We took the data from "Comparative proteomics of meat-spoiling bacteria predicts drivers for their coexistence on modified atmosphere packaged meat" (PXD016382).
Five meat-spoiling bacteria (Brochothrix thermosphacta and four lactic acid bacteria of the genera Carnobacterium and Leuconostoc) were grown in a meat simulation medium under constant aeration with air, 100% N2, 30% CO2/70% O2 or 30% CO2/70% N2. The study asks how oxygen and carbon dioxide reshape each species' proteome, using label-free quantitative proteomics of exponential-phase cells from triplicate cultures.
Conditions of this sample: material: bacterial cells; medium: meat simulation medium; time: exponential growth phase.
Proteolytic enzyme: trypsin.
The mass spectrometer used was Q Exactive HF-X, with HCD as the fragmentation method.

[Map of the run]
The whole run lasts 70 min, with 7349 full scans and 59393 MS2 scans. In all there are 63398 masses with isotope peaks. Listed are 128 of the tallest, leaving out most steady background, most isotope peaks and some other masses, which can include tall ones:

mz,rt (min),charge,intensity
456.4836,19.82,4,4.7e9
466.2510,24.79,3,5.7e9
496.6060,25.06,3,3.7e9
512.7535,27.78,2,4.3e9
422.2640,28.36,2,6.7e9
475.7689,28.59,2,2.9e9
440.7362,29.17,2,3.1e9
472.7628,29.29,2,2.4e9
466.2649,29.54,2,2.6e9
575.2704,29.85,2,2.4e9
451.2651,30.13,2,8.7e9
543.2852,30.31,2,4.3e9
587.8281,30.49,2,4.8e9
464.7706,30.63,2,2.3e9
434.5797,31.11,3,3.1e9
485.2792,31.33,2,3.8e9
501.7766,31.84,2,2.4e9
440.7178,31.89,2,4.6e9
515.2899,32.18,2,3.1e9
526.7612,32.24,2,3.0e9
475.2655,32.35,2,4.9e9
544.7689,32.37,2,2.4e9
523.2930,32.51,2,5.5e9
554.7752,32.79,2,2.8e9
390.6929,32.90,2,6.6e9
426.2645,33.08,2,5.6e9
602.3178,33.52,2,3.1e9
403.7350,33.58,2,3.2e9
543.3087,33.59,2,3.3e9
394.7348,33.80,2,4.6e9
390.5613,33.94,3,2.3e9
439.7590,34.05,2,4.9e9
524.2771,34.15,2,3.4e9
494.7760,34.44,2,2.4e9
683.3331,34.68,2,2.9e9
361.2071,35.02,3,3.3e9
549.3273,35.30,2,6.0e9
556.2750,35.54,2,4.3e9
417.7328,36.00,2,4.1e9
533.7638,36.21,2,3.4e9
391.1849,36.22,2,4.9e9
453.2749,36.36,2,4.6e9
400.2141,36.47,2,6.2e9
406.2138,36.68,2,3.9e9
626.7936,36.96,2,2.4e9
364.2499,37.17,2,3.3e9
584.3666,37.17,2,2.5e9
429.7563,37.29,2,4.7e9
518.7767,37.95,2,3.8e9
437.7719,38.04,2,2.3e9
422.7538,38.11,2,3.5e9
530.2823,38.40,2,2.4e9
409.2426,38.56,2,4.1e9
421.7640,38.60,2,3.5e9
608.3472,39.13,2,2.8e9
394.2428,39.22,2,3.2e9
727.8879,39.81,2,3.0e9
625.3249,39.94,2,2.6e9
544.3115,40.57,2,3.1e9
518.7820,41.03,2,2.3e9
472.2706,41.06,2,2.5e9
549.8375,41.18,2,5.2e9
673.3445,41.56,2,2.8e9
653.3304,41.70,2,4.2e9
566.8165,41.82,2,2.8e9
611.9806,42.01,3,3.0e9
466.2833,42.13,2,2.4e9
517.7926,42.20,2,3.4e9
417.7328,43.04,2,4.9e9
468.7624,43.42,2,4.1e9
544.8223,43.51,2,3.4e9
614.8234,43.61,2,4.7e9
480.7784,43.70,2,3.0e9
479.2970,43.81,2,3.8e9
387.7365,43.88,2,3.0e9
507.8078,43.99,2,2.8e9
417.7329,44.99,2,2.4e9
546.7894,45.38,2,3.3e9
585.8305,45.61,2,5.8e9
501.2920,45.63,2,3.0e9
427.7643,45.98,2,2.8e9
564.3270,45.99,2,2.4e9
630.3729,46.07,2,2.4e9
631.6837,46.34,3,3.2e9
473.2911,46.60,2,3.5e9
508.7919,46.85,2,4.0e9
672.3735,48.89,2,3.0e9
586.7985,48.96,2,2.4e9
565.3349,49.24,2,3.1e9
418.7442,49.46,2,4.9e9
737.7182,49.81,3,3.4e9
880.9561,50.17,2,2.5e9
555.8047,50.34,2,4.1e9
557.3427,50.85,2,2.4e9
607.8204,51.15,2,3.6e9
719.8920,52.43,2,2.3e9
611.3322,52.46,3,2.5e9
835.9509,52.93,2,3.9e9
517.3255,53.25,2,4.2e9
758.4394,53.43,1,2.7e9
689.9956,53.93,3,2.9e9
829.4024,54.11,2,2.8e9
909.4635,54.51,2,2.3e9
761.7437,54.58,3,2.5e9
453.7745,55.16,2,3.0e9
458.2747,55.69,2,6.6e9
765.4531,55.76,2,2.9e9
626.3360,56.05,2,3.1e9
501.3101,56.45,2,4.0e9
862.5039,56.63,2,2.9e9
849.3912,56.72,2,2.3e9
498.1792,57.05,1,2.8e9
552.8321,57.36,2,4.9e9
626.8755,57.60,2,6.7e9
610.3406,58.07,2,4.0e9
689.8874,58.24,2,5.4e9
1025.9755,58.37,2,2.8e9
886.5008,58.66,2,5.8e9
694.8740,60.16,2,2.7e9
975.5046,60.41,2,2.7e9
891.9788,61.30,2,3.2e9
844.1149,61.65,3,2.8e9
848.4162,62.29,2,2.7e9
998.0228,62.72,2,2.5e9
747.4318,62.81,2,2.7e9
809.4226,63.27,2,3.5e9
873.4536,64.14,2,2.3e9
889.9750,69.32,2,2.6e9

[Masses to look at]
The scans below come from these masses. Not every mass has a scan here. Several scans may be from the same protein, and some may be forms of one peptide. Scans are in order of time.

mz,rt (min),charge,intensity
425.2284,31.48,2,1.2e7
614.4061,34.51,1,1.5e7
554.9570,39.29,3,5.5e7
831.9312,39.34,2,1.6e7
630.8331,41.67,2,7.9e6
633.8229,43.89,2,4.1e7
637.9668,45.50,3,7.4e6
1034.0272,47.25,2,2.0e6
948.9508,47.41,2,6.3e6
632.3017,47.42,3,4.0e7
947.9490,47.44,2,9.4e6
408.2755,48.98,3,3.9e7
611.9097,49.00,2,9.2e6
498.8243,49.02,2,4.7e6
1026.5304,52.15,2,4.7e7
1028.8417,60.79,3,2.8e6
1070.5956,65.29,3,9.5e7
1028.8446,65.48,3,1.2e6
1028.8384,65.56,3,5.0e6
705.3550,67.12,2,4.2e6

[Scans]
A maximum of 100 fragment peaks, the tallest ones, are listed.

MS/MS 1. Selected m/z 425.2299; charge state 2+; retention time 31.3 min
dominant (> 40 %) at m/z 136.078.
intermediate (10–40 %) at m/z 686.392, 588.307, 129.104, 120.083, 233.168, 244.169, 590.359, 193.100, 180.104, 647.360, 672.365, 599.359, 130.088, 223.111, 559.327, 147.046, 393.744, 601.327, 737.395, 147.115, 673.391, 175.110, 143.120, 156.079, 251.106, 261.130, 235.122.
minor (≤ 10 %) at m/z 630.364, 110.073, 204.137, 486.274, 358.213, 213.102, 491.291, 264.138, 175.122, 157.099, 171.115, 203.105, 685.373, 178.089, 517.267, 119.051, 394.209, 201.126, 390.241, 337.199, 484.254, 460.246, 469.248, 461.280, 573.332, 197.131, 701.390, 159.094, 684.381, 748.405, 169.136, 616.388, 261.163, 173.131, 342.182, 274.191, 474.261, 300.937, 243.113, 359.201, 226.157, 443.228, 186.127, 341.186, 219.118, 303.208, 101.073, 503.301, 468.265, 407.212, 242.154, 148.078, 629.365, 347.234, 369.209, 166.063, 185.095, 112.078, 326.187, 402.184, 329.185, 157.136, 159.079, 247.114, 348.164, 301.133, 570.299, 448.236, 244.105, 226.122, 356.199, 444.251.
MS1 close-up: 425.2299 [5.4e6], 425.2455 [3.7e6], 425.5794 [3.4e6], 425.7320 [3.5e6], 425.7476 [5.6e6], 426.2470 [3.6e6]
Peaks accounted for:
m/z 147.115: y1
m/z 347.234: y3
m/z 461.280: y4
m/z 647.360: y5
m/z 748.405: y6
m/z 203.105: b2
m/z 129.104: y1-H2O
m/z 130.088: y1-NH3
m/z 444.251: y4-NH3
m/z 185.095: b2-H2O
m/z 175.110: a2
m/z 159.094: Imm-W
Proposed peptide: TTWNTVK
Posterior probability: 90%

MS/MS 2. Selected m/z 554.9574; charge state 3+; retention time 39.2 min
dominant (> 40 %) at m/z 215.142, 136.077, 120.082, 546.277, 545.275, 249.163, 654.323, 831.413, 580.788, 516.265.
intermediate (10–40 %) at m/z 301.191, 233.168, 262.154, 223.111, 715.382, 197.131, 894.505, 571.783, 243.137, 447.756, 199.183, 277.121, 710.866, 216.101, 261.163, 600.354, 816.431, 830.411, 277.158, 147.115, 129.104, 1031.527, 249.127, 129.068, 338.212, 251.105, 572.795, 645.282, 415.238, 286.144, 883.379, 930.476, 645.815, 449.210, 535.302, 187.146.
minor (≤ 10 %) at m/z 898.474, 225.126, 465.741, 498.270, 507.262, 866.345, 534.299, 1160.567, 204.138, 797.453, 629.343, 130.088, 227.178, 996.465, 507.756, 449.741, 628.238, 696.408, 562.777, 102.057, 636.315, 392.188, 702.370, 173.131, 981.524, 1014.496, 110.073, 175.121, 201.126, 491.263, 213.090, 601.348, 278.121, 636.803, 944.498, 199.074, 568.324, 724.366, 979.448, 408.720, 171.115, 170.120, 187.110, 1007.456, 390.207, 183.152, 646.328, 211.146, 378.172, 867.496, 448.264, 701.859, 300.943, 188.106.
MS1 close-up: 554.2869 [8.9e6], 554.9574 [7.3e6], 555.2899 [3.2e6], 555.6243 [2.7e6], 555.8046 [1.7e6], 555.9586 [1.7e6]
Peaks accounted for:
m/z 147.115: y1
m/z 204.138: y2
m/z 301.191: y3
m/z 415.238: y4
m/z 600.354: y6
m/z 715.382: y7
m/z 816.431: y8
m/z 408.720: y8^2
m/z 930.476: y9
m/z 465.741: y9^2
m/z 1031.527: y10
m/z 516.265: y10^2
m/z 1160.567: y11
m/z 580.788: y11^2
m/z 654.323: y12^2
m/z 710.866: y13^2
m/z 243.137: b2
m/z 129.104: y1-H2O
m/z 130.088: y1-NH3
m/z 187.110: y2-NH3
m/z 1014.496: y10-NH3
m/z 507.262: y10-H2O^2
m/z 507.756: y10-NH3^2
m/z 571.783: y11-H2O^2
m/z 645.815: y12-NH3^2
m/z 701.859: y13-H2O^2
m/z 225.126: b2-H2O
m/z 338.212: b3-H2O
m/z 830.411: b7-NH3
m/z 102.057: a1
m/z 215.142: a2
m/z 378.172: int. FET
m/z 390.207: int. LFE
m/z 120.082: Imm-F
Proposed peptide: EILFETNTDGKNPGK
Posterior probability: 99%

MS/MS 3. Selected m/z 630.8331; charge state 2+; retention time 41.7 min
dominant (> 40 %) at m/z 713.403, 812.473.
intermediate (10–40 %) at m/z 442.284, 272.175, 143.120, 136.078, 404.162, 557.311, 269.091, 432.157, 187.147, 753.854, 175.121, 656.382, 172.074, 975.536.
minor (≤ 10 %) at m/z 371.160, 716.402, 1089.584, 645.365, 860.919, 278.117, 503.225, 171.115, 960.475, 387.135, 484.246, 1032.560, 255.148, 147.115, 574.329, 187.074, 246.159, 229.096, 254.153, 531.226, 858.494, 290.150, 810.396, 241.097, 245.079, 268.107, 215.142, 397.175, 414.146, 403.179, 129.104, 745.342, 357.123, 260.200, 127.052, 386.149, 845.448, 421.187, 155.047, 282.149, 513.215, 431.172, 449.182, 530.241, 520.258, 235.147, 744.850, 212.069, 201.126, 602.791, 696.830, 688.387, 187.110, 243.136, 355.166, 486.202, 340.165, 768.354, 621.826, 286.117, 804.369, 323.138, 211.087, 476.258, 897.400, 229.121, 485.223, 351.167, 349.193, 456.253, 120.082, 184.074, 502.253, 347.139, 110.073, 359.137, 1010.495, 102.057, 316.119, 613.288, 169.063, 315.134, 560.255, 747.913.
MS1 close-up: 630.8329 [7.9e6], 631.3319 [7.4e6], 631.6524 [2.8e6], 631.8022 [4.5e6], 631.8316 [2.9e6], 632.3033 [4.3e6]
Peaks accounted for:
m/z 175.121: y1
m/z 272.175: y2
m/z 442.284: y4
m/z 557.311: y5
m/z 656.382: y6
m/z 713.403: y7
m/z 812.473: y8
m/z 975.536: y9
m/z 1032.560: y10
m/z 1089.584: y11
m/z 172.074: b2
m/z 229.096: b3
m/z 286.117: b4
m/z 449.182: b5
m/z 255.148: y2-NH3
m/z 155.047: b2-NH3
m/z 211.087: b3-H2O
m/z 212.069: b3-NH3
m/z 268.107: b4-H2O
m/z 269.091: b4-NH3
m/z 431.172: b5-H2O
m/z 432.157: b5-NH3
m/z 530.241: b6-H2O
m/z 531.226: b6-NH3
m/z 421.187: a5
m/z 621.826: p-H2O^2
m/z 143.120: int. GI-CO
m/z 171.115: int. GI
m/z 278.117: int. GGY
m/z 136.078: Imm-Y
Proposed peptide: GNGGYVGVDGIPR
Posterior probability: 90%
Probably mixed in: EGLDEAAANELK, 2+, precursor 630.32. Ions: y1 147.115, b2 187.074, y2 260.200, y5 574.329, y6 645.365, y7 716.402, y8 845.448, y9 960.475

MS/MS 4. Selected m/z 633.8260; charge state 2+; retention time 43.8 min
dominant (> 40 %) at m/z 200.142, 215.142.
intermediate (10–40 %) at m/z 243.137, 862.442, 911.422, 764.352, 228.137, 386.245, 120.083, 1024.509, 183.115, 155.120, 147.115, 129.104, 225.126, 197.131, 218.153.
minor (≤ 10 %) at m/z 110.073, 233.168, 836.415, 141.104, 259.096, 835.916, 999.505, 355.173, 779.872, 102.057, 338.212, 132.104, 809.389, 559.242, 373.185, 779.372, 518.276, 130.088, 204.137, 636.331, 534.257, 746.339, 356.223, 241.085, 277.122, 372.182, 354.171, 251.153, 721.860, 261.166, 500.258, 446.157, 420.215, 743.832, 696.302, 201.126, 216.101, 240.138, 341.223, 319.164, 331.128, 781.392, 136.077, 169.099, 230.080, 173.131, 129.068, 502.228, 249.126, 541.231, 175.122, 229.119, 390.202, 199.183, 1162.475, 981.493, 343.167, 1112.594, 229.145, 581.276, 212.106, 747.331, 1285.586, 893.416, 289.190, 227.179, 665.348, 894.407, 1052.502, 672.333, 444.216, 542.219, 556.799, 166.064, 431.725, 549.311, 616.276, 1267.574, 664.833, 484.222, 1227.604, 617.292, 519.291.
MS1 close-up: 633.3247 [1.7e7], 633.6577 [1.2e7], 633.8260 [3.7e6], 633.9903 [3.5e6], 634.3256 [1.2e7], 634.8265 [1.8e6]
Compared with scan 2, this peptide measures about 396.21 Da lighter. Recurring here: scan 2's b2, y1 and y2. Shifted by that mass: that scan's y7 to 319.164 (y3 here), y8 to 420.215 (y4 here), y9 to 534.257 (y5 here), y11 to 764.352 (y7 here).
Peaks accounted for:
m/z 147.115: y1
m/z 204.137: y2
m/z 319.164: y3
m/z 420.215: y4
m/z 534.257: y5
m/z 764.352: y7
m/z 911.422: y8
m/z 1024.509: y9
m/z 243.137: b2
m/z 356.223: b3
m/z 129.104: y1-H2O
m/z 130.088: y1-NH3
m/z 617.292: y6-H2O
m/z 746.339: y7-H2O
m/z 747.331: y7-NH3
m/z 893.416: y8-H2O
m/z 225.126: b2-H2O
m/z 338.212: b3-H2O
m/z 102.057: a1
m/z 215.142: a2
m/z 331.128: int. NTD
m/z 120.083: Imm-F
Proposed peptide: EILFETNTDGK
Posterior probability: 90%

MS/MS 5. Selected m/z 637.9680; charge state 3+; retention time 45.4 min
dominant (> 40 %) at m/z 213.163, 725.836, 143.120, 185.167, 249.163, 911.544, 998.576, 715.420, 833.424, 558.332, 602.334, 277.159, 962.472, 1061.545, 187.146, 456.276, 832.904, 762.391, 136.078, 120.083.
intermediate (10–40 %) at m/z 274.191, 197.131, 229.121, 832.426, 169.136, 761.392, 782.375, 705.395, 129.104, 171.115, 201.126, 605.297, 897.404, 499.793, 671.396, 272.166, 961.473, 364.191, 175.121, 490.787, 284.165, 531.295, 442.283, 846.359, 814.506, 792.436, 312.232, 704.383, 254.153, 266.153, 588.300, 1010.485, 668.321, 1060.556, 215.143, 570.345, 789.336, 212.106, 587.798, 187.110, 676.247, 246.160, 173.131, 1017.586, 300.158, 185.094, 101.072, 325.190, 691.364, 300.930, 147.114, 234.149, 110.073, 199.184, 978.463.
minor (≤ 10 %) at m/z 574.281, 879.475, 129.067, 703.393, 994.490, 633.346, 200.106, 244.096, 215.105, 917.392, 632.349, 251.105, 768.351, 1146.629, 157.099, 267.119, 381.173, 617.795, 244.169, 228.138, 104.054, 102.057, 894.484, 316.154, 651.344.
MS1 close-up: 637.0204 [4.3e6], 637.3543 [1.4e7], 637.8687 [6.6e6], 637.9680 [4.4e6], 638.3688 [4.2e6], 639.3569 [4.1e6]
Peaks accounted for:
m/z 147.114: y1
m/z 234.149: y2
m/z 558.332: y5
m/z 705.395: y6
m/z 792.436: y7
m/z 879.475: y8
m/z 994.490: y9
m/z 676.247: b5
m/z 789.336: b6
m/z 846.359: b7
m/z 917.392: b8
m/z 129.104: y1-H2O
m/z 267.119: a2
m/z 102.057: Imm-E
m/z 104.054: Imm-M
m/z 110.073: Imm-H
m/z 120.083: Imm-F
Proposed peptide: M(ox)FHEDIGADSSFPNLSK as its M+1 isotope
Posterior probability: 70%
Other possibilities: MFH(ox)EDIGADSSFPNLSK as its M+1 isotope (20%)
Same sequence; the site is what is uncertain.

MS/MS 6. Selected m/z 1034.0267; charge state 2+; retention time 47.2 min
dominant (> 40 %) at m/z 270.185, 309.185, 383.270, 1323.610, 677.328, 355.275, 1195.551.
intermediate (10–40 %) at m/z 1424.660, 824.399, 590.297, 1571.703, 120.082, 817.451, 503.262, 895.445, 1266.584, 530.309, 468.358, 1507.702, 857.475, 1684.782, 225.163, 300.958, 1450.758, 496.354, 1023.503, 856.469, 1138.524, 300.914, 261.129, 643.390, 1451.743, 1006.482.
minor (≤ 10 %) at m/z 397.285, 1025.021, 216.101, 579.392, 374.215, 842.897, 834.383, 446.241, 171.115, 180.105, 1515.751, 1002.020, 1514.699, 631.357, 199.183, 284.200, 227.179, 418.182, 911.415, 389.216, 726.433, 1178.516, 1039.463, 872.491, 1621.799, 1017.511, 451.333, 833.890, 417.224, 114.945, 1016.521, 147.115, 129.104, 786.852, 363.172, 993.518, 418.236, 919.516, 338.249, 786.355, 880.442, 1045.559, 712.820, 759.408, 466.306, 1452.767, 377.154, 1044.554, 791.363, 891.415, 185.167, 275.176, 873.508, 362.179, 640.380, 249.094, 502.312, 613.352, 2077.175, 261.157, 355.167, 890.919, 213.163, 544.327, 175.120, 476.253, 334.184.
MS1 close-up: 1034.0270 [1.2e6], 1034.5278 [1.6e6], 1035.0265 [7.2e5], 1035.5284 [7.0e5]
Peaks accounted for:
m/z 147.115: y1
m/z 275.176: y2
m/z 389.216: y3
m/z 446.241: y4
m/z 503.262: y5
m/z 590.297: y6
m/z 677.328: y7
m/z 824.399: y8
m/z 895.445: y9
m/z 1023.503: y10
m/z 1138.524: y11
m/z 1195.551: y12
m/z 1266.584: y13
m/z 1323.610: y14
m/z 1424.660: y15
m/z 1571.703: y16
m/z 786.355: y16^2
m/z 1684.782: y17
m/z 842.897: y17^2
m/z 171.115: b2
m/z 270.185: b3
m/z 383.270: b4
m/z 496.354: b5
m/z 643.390: b6
m/z 872.491: b9
m/z 1044.554: b11
m/z 1621.799: b17
m/z 129.104: y1-H2O
m/z 1006.482: y10-NH3
m/z 1178.516: y12-NH3
m/z 1507.702: y16-CH4SO
m/z 833.890: y17-H2O^2
m/z 834.383: y17-NH3^2
m/z 890.919: y18-NH3^2
m/z 579.392: b6-CH4SO
m/z 726.433: b7-H2O
m/z 355.275: a4
m/z 468.358: a5
m/z 1002.020: p-CH4SO^2
m/z 1025.021: p-H2O^2
m/z 185.167: int. VI-CO
m/z 199.183: int. II-CO
m/z 213.163: int. VI
m/z 227.179: int. II
m/z 249.094: int. M(ox)T
m/z 261.129: int. IM(ox)
m/z 362.179: int. IM(ox)T
m/z 374.215: int. IIM(ox)
m/z 377.154: int. M(ox)TGA
m/z 120.082: Imm-F
m/z 786.852: y16^2 13C
m/z 891.415: y18-NH3^2 13C
m/z 1045.559: b11 13C
Proposed peptide: IGVIIM(ox)TGAGDQAFSSGGNQK
Posterior probability: 99%

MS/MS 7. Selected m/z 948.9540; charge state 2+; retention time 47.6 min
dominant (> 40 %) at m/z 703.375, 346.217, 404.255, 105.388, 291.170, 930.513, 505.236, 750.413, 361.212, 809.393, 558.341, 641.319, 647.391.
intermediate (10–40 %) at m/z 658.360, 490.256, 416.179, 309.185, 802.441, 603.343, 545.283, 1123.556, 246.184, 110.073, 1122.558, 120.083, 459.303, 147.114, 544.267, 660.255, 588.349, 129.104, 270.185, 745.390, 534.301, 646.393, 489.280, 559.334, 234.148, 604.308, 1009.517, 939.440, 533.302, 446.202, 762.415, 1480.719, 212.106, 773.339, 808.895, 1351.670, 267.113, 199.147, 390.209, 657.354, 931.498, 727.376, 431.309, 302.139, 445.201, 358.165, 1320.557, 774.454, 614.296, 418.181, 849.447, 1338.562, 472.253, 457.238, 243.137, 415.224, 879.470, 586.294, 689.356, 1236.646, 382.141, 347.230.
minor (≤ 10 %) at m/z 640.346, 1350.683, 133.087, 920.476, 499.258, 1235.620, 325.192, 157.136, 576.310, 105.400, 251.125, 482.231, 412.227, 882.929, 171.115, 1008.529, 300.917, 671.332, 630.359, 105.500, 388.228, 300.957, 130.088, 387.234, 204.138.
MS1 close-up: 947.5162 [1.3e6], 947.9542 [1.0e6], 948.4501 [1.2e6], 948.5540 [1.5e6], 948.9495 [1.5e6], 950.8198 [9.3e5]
Peaks accounted for:
m/z 147.114: y1
m/z 234.148: y2
m/z 347.230: y3
m/z 558.341: y5
m/z 879.470: y8
m/z 1122.558: y11
m/z 1235.620: y12
m/z 1350.683: y13
m/z 808.895: y15^2
m/z 416.179: b3
m/z 660.255: b5
m/z 773.339: b6
m/z 129.104: y1-H2O
m/z 130.088: y1-NH3
m/z 251.125: a2
m/z 939.440: p-NH3^2
m/z 110.073: Imm-H
m/z 120.083: Imm-F
m/z 809.393: y15^2 13C
m/z 1123.556: y11 13C
Proposed peptide: MFHEDIGADSSFPNLSK as its M+2 isotope
Posterior probability: 90%

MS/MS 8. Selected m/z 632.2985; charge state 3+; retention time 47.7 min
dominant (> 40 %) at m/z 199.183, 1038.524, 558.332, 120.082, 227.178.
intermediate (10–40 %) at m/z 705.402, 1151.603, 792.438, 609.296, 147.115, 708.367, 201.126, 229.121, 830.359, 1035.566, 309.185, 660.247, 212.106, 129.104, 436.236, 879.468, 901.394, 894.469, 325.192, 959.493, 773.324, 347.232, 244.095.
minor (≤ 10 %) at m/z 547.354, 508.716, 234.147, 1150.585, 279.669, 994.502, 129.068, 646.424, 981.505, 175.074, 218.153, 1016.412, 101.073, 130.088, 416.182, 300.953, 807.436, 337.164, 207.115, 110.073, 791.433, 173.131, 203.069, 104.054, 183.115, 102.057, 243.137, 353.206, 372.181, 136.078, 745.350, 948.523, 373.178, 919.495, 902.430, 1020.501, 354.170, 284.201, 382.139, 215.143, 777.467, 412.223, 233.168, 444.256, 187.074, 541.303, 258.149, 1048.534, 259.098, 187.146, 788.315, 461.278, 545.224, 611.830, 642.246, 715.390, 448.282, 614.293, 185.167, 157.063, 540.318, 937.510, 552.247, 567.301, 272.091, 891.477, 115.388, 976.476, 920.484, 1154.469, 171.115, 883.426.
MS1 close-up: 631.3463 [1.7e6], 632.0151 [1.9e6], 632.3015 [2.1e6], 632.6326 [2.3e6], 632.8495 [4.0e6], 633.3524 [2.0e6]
Peaks accounted for:
m/z 147.115: y1
m/z 234.147: y2
m/z 347.232: y3
m/z 461.278: y4
m/z 558.332: y5
m/z 279.669: y5^2
m/z 705.402: y6
m/z 353.206: y6^2
m/z 792.438: y7
m/z 879.468: y8
m/z 994.502: y9
m/z 416.182: b3
m/z 545.224: b4
m/z 660.247: b5
m/z 830.359: b7
m/z 901.394: b8
m/z 1016.412: b9
m/z 508.716: b9^2
m/z 129.104: y1-H2O
m/z 130.088: y1-NH3
m/z 444.256: y4-NH3
m/z 540.318: y5-H2O
m/z 541.303: y5-NH3
m/z 976.476: y9-H2O
m/z 642.246: b5-H2O
m/z 244.095: int. GAD
m/z 325.192: int. PNL
m/z 382.139: int. HED
m/z 412.223: int. PNLS
m/z 102.057: Imm-E
m/z 104.054: Imm-M
m/z 110.073: Imm-H
m/z 120.082: Imm-F
Proposed peptide: MFHEDIGADSSFPNLSK
Posterior probability: 99%
Probably mixed in: ILGSSVVGFEEK, 2+, precursor 632.85. Ions: b2 227.178, b3 284.201, y5 609.296, y6 708.367, y7 807.436, y8 894.469, y9 981.505, y10 1038.524, y11 1151.603

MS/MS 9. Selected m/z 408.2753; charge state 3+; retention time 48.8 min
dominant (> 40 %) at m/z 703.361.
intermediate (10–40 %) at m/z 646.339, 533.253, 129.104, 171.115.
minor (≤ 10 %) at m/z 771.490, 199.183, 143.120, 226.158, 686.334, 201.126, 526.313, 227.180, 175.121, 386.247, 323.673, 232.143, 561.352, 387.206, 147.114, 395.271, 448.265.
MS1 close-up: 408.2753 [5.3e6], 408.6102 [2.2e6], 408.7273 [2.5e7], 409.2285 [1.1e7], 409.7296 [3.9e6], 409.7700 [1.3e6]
Peaks accounted for:
m/z 147.114: y1
m/z 448.265: y4
m/z 561.352: y5
m/z 771.490: y7
m/z 386.247: y7^2
m/z 227.180: b2
m/z 129.104: y1-H2O
m/z 199.183: a2
Proposed peptide: IIPKPIIAMVK
Posterior probability: 90%

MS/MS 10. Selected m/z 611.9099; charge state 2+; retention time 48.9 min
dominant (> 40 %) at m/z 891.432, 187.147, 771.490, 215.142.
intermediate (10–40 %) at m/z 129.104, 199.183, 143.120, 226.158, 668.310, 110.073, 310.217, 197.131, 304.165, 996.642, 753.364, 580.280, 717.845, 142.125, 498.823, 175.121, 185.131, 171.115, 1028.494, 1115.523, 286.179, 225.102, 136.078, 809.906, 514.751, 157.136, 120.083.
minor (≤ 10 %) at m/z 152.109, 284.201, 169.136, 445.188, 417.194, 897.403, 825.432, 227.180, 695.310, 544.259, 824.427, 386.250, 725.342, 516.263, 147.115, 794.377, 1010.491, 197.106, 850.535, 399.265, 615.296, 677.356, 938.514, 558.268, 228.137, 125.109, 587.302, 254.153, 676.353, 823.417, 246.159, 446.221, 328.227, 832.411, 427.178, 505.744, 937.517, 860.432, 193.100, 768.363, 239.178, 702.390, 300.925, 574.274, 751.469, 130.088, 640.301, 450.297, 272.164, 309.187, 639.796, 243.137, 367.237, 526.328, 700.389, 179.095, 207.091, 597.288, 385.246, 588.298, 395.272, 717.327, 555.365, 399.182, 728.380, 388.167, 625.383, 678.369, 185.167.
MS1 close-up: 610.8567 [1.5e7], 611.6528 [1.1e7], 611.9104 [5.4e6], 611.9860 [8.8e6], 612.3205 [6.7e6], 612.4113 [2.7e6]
The same neutral mass as scan 9, in a different charge state and at about the same time. The peaks in common include that scan's b2, y1, y7 and y7^2.
Peaks accounted for:
m/z 147.115: y1
m/z 771.490: y7
m/z 386.250: y7^2
m/z 450.297: y8^2
m/z 996.642: y9
m/z 498.823: y9^2
m/z 555.365: y10^2
m/z 227.180: b2
m/z 129.104: y1-H2O
m/z 130.088: y1-NH3
m/z 199.183: a2
Proposed peptide: IIPKPIIAMVK
Posterior probability: 90%
Probably mixed in: LTLAVGYSHPVDFEER, 3+, precursor 611.65. Ions: y1 175.121, b2 215.142, y2 304.165, b3 328.227, b4 399.265, y4 580.280, y5 695.310, y6 794.377, y7 891.432, y8 1028.494, y9 1115.523

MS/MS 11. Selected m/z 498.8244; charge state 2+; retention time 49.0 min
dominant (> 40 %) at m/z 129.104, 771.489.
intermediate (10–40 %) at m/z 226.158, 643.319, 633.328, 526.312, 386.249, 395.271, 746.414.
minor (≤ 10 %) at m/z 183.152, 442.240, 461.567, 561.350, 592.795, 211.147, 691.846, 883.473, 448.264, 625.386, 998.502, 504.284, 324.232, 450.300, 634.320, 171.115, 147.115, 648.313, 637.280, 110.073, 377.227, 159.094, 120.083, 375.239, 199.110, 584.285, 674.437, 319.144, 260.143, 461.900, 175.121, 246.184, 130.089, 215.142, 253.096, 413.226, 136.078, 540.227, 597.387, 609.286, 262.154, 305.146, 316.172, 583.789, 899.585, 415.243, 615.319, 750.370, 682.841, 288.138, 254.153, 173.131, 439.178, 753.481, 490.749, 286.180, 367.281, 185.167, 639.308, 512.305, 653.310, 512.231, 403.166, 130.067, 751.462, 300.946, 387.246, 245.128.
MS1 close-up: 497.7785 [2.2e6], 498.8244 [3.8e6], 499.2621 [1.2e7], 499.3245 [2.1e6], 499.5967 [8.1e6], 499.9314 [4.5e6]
Compared with scan 9, the neutral mass is about 226.17 Da lighter. Recurring here: that scan's y1, y4, y5, y7 and y7^2.
Peaks accounted for:
m/z 147.115: y1
m/z 246.184: y2
m/z 377.227: y3
m/z 448.264: y4
m/z 561.350: y5
m/z 674.437: y6
m/z 771.489: y7
m/z 386.249: y7^2
m/z 899.585: y8
m/z 450.300: y8^2
m/z 226.158: b2
m/z 751.462: b7
m/z 129.104: y1-H2O
m/z 130.089: y1-NH3
m/z 316.172: int. IAM
m/z 324.232: int. PII
m/z 395.271: int. PIIA
m/z 415.243: int. IAMV
m/z 526.312: int. PIIAM
m/z 625.386: int. PIIAMV
Proposed peptide: PKPIIAMVK
Posterior probability: 99%

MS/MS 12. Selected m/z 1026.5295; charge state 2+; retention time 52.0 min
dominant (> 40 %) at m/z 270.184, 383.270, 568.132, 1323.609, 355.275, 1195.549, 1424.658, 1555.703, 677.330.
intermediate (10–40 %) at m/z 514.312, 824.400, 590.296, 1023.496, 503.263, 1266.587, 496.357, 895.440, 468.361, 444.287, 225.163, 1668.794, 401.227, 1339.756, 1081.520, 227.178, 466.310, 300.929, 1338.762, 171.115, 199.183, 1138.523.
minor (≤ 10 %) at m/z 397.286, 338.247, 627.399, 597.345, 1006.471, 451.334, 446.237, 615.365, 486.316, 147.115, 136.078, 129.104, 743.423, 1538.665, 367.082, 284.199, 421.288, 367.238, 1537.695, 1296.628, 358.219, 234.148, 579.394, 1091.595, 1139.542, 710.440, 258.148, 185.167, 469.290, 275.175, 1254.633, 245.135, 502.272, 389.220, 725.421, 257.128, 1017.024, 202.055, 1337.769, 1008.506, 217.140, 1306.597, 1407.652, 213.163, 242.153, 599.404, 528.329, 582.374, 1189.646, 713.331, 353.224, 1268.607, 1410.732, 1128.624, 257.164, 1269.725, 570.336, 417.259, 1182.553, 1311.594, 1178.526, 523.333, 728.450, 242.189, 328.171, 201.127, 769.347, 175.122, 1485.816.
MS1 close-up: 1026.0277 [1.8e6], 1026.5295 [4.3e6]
Peaks accounted for:
m/z 147.115: y1
m/z 275.175: y2
m/z 389.220: y3
m/z 446.237: y4
m/z 503.263: y5
m/z 590.296: y6
m/z 677.330: y7
m/z 824.400: y8
m/z 895.440: y9
m/z 1023.496: y10
m/z 1138.523: y11
m/z 1195.549: y12
m/z 1266.587: y13
m/z 1323.609: y14
m/z 1424.658: y15
m/z 1555.703: y16
m/z 1668.794: y17
m/z 171.115: b2
m/z 270.184: b3
m/z 383.270: b4
m/z 496.357: b5
m/z 627.399: b6
m/z 728.450: b7
m/z 129.104: y1-H2O
m/z 257.164: y2-H2O
m/z 258.148: y2-NH3
m/z 1006.471: y10-NH3
m/z 1178.526: y12-NH3
m/z 1306.597: y14-NH3
m/z 1537.695: y16-H2O
m/z 1538.665: y16-NH3
m/z 769.347: y16-H2O^2
m/z 710.440: b7-H2O
m/z 242.189: a3
m/z 355.275: a4
m/z 468.361: a5
m/z 599.404: a6
m/z 1017.024: p-H2O^2
m/z 185.167: int. VI-CO
m/z 199.183: int. II-CO
m/z 213.163: int. VI
m/z 217.140: int. IM-CO
m/z 227.178: int. II
m/z 245.135: int. IM
m/z 358.219: int. IIM
Proposed peptide: IGVIIMTGAGDQAFSSGGNQK as its M+1 isotope
Posterior probability: 99%

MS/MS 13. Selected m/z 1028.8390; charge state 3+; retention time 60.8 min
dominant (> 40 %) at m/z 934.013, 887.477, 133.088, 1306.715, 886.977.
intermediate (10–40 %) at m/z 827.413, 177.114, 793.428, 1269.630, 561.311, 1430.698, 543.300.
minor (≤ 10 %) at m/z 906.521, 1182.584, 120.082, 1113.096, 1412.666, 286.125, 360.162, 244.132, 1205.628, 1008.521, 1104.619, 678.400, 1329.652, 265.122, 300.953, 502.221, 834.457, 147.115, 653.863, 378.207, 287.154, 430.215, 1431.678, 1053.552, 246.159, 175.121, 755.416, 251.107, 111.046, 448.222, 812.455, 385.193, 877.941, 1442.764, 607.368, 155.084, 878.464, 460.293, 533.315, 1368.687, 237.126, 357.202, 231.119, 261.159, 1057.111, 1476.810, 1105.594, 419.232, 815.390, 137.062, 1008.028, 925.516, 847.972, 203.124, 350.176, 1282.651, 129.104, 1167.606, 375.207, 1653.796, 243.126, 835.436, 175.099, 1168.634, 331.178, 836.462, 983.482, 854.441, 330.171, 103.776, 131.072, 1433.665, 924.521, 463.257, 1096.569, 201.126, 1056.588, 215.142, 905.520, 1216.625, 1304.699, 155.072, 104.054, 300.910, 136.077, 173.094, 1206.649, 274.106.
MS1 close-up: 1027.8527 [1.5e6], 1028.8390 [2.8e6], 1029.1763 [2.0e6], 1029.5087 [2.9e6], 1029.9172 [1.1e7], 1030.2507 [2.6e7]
Peaks accounted for:
m/z 175.121: y1
m/z 246.159: y2
m/z 460.293: y4
m/z 607.368: y5
m/z 678.400: y6
m/z 793.428: y7
m/z 906.521: y8
m/z 1053.552: y9
m/z 1182.584: y10
m/z 1269.630: y11
m/z 1368.687: y12
m/z 1653.796: y15
m/z 827.413: y15^2
m/z 877.941: y16^2
m/z 215.142: b2
m/z 1329.652: b12
m/z 1430.698: b13
m/z 1205.628: y11-CH4SO
m/z 1304.699: y12-CH4SO
m/z 1412.666: b13-H2O
m/z 104.054: Imm-M
m/z 120.082: Imm-F
Proposed peptide: ITMNDIATHNAFTPGMVSEM(ox)IDAFTIAR as its M+1 isotope
Posterior probability: 98%

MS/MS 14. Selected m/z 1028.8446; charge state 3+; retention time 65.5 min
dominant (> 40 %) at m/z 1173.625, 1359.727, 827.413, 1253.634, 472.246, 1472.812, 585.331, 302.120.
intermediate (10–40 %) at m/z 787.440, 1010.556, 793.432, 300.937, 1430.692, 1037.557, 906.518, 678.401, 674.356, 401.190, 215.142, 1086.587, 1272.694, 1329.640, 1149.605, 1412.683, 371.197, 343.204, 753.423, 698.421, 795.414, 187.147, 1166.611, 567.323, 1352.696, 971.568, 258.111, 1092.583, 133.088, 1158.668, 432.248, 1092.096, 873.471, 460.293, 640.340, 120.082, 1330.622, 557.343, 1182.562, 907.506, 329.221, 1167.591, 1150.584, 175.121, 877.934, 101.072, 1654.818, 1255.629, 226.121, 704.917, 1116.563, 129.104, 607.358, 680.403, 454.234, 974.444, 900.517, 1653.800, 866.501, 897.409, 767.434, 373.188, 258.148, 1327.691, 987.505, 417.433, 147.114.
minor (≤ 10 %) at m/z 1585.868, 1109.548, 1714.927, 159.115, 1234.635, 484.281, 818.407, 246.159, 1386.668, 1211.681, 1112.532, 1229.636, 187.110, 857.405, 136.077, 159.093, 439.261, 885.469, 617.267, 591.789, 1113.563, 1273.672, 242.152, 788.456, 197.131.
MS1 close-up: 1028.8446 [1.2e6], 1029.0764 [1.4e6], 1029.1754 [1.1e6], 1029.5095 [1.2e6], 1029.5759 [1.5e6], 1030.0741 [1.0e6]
Peaks accounted for:
m/z 175.121: y1
m/z 246.159: y2
m/z 460.293: y4
m/z 607.358: y5
m/z 678.401: y6
m/z 793.432: y7
m/z 906.518: y8
m/z 1037.557: y9
m/z 1166.611: y10
m/z 1253.634: y11
m/z 1352.696: y12
m/z 827.413: y15^2
m/z 877.934: y16^2
m/z 1112.532: y20^2
m/z 215.142: b2
m/z 1182.562: b11
m/z 591.789: b11^2
m/z 1329.640: b12
m/z 1430.692: b13
m/z 795.414: y15-CH4SO^2
m/z 818.407: y15-H2O^2
m/z 197.131: b2-H2O
m/z 1412.683: b13-H2O
m/z 857.405: b16-H2O^2
m/z 187.147: a2
m/z 302.120: int. PGM(ox)
m/z 401.190: int. PGM(ox)V
m/z 617.267: int. PGM(ox)VSE
m/z 120.082: Imm-F
Proposed peptide: ITMNDIATHNAFTPGM(ox)VSEMIDAFTIAR as its M+1 isotope
Posterior probability: 80%
Other possibilities: ITMNDIATHNAFTP(ox)GMVSEMIDAFTIAR as its M+1 isotope (15%)
Same sequence; the site is what is uncertain.

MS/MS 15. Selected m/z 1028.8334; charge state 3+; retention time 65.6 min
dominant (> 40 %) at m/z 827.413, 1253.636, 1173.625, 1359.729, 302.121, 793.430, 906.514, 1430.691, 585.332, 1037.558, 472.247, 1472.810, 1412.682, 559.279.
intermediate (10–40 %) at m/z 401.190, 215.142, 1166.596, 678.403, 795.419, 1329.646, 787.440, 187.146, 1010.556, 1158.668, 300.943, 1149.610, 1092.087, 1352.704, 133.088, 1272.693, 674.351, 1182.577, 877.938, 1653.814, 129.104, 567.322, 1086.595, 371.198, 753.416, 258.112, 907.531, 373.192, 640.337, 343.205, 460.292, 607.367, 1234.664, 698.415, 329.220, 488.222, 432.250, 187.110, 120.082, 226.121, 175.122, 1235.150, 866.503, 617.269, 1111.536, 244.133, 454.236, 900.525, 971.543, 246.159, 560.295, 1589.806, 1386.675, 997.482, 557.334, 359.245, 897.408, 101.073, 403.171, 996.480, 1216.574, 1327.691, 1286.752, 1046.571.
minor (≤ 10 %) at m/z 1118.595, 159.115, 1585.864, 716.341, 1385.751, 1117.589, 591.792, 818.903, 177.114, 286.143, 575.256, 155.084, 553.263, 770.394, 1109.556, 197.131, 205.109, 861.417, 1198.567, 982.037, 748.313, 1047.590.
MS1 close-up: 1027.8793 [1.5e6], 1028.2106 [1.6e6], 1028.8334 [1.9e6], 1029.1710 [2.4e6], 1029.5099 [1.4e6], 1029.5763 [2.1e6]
Peaks accounted for:
m/z 175.122: y1
m/z 246.159: y2
m/z 359.245: y3
m/z 460.292: y4
m/z 607.367: y5
m/z 678.403: y6
m/z 793.430: y7
m/z 906.514: y8
m/z 1037.558: y9
m/z 1166.596: y10
m/z 1253.636: y11
m/z 1352.704: y12
m/z 1653.814: y15
m/z 827.413: y15^2
m/z 877.938: y16^2
m/z 215.142: b2
m/z 575.256: b5
m/z 997.482: b9
m/z 1111.536: b10
m/z 1182.577: b11
m/z 591.792: b11^2
m/z 1329.646: b12
m/z 1430.691: b13
m/z 818.903: y15-NH3^2
m/z 197.131: b2-H2O
m/z 1412.682: b13-H2O
m/z 187.146: a2
m/z 302.121: int. PGM(ox)
m/z 401.190: int. PGM(ox)V
m/z 403.171: int. TPGM(ox)
m/z 488.222: int. PGM(ox)VS
m/z 617.269: int. PGM(ox)VSE
m/z 120.082: Imm-F
Proposed peptide: ITMNDIATHNAFTPGM(ox)VSEMIDAFTIAR as its M+1 isotope
Posterior probability: 70%
Other possibilities: ITMNDIATHNAFTP(ox)GMVSEMIDAFTIAR as its M+1 isotope (15%)
Same sequence; the site is what is uncertain.

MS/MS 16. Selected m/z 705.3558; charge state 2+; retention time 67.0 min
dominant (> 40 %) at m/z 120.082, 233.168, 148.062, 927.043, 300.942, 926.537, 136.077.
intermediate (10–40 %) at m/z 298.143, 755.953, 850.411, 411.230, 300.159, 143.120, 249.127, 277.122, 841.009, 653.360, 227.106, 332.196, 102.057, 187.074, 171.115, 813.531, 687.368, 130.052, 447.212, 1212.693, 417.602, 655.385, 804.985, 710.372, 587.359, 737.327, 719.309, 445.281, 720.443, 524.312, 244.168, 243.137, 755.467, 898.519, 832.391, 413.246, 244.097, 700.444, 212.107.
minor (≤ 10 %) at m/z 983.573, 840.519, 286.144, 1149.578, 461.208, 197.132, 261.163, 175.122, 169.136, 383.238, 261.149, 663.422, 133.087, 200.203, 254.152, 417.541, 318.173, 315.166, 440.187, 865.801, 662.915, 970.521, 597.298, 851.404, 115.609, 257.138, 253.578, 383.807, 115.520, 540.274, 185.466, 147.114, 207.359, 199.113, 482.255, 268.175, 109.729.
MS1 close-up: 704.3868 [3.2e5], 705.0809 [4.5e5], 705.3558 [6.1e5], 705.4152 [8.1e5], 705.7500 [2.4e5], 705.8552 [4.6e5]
Peaks accounted for:
m/z 148.062: y1
m/z 261.149: y2
m/z 318.173: y3
m/z 447.212: y4
m/z 970.521: y9
m/z 277.122: b2
m/z 440.187: b3
m/z 737.327: b6
m/z 850.411: b7
m/z 130.052: y1-H2O
m/z 243.137: y2-H2O
m/z 300.159: y3-H2O
m/z 719.309: b6-H2O
m/z 832.391: b7-H2O
m/z 102.057: a1
m/z 249.127: a2
m/z 298.143: int. PEA
m/z 411.230: int. PEAL
m/z 413.246: int. LIEG
m/z 461.208: int. YPEA
m/z 524.312: int. PEALI
m/z 653.360: int. PEALIE
m/z 120.082: Imm-F
m/z 136.077: Imm-Y
Proposed peptide: EFYPEALIEGLE
Posterior probability: 95%

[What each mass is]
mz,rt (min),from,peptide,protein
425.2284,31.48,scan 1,TTWNTVK,menB
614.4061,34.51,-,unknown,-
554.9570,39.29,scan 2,EILFETNTDGKNPGK,menB
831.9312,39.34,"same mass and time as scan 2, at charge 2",EILFETNTDGKNPGK,menB
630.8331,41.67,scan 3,GNGGYVGVDGIPR,menB
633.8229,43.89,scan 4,EILFETNTDGK,menB
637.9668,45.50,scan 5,M(ox)FHEDIGADSSFPNLSK as its M+1 isotope (site uncertain),ileS
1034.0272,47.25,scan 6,IGVIIM(ox)TGAGDQAFSSGGNQK,menB
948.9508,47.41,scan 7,MFHEDIGADSSFPNLSK as its M+2 isotope,ileS
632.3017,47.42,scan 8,MFHEDIGADSSFPNLSK,ileS
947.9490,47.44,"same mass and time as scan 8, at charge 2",MFHEDIGADSSFPNLSK,ileS
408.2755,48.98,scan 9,IIPKPIIAMVK,menB
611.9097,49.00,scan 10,IIPKPIIAMVK,menB
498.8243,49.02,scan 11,PKPIIAMVK,menB
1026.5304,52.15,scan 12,IGVIIMTGAGDQAFSSGGNQK as its M+1 isotope,menB
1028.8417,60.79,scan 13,ITMNDIATHNAFTPGMVSEM(ox)IDAFTIAR as its M+1 isotope,menB
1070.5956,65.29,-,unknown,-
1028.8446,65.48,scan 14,ITMNDIATHNAFTPGM(ox)VSEMIDAFTIAR as its M+1 isotope (site uncertain),menB
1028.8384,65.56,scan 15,ITMNDIATHNAFTPGM(ox)VSEMIDAFTIAR as its M+1 isotope (site uncertain),menB
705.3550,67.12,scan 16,EFYPEALIEGLE,ileS

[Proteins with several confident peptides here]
- Scans 1, 2, 3, 4, 6, 9, 10, 11, 12, 13, 14 and 15: 8 peptides of 1,4-dihydroxy-2-naphthoyl-CoA synthase (menB, A0A9Q3XV62). These scans cover residues 2-8, 12-26, 30-57, 62-82, 85-97 and 109-119 of its 277 residues.
- Scans 5, 7, 8 and 16: 2 peptides of Isoleucine--tRNA ligase (ileS, A0ABP2B3B0). These scans cover residues 895-911 and 919-930 of its 930 residues.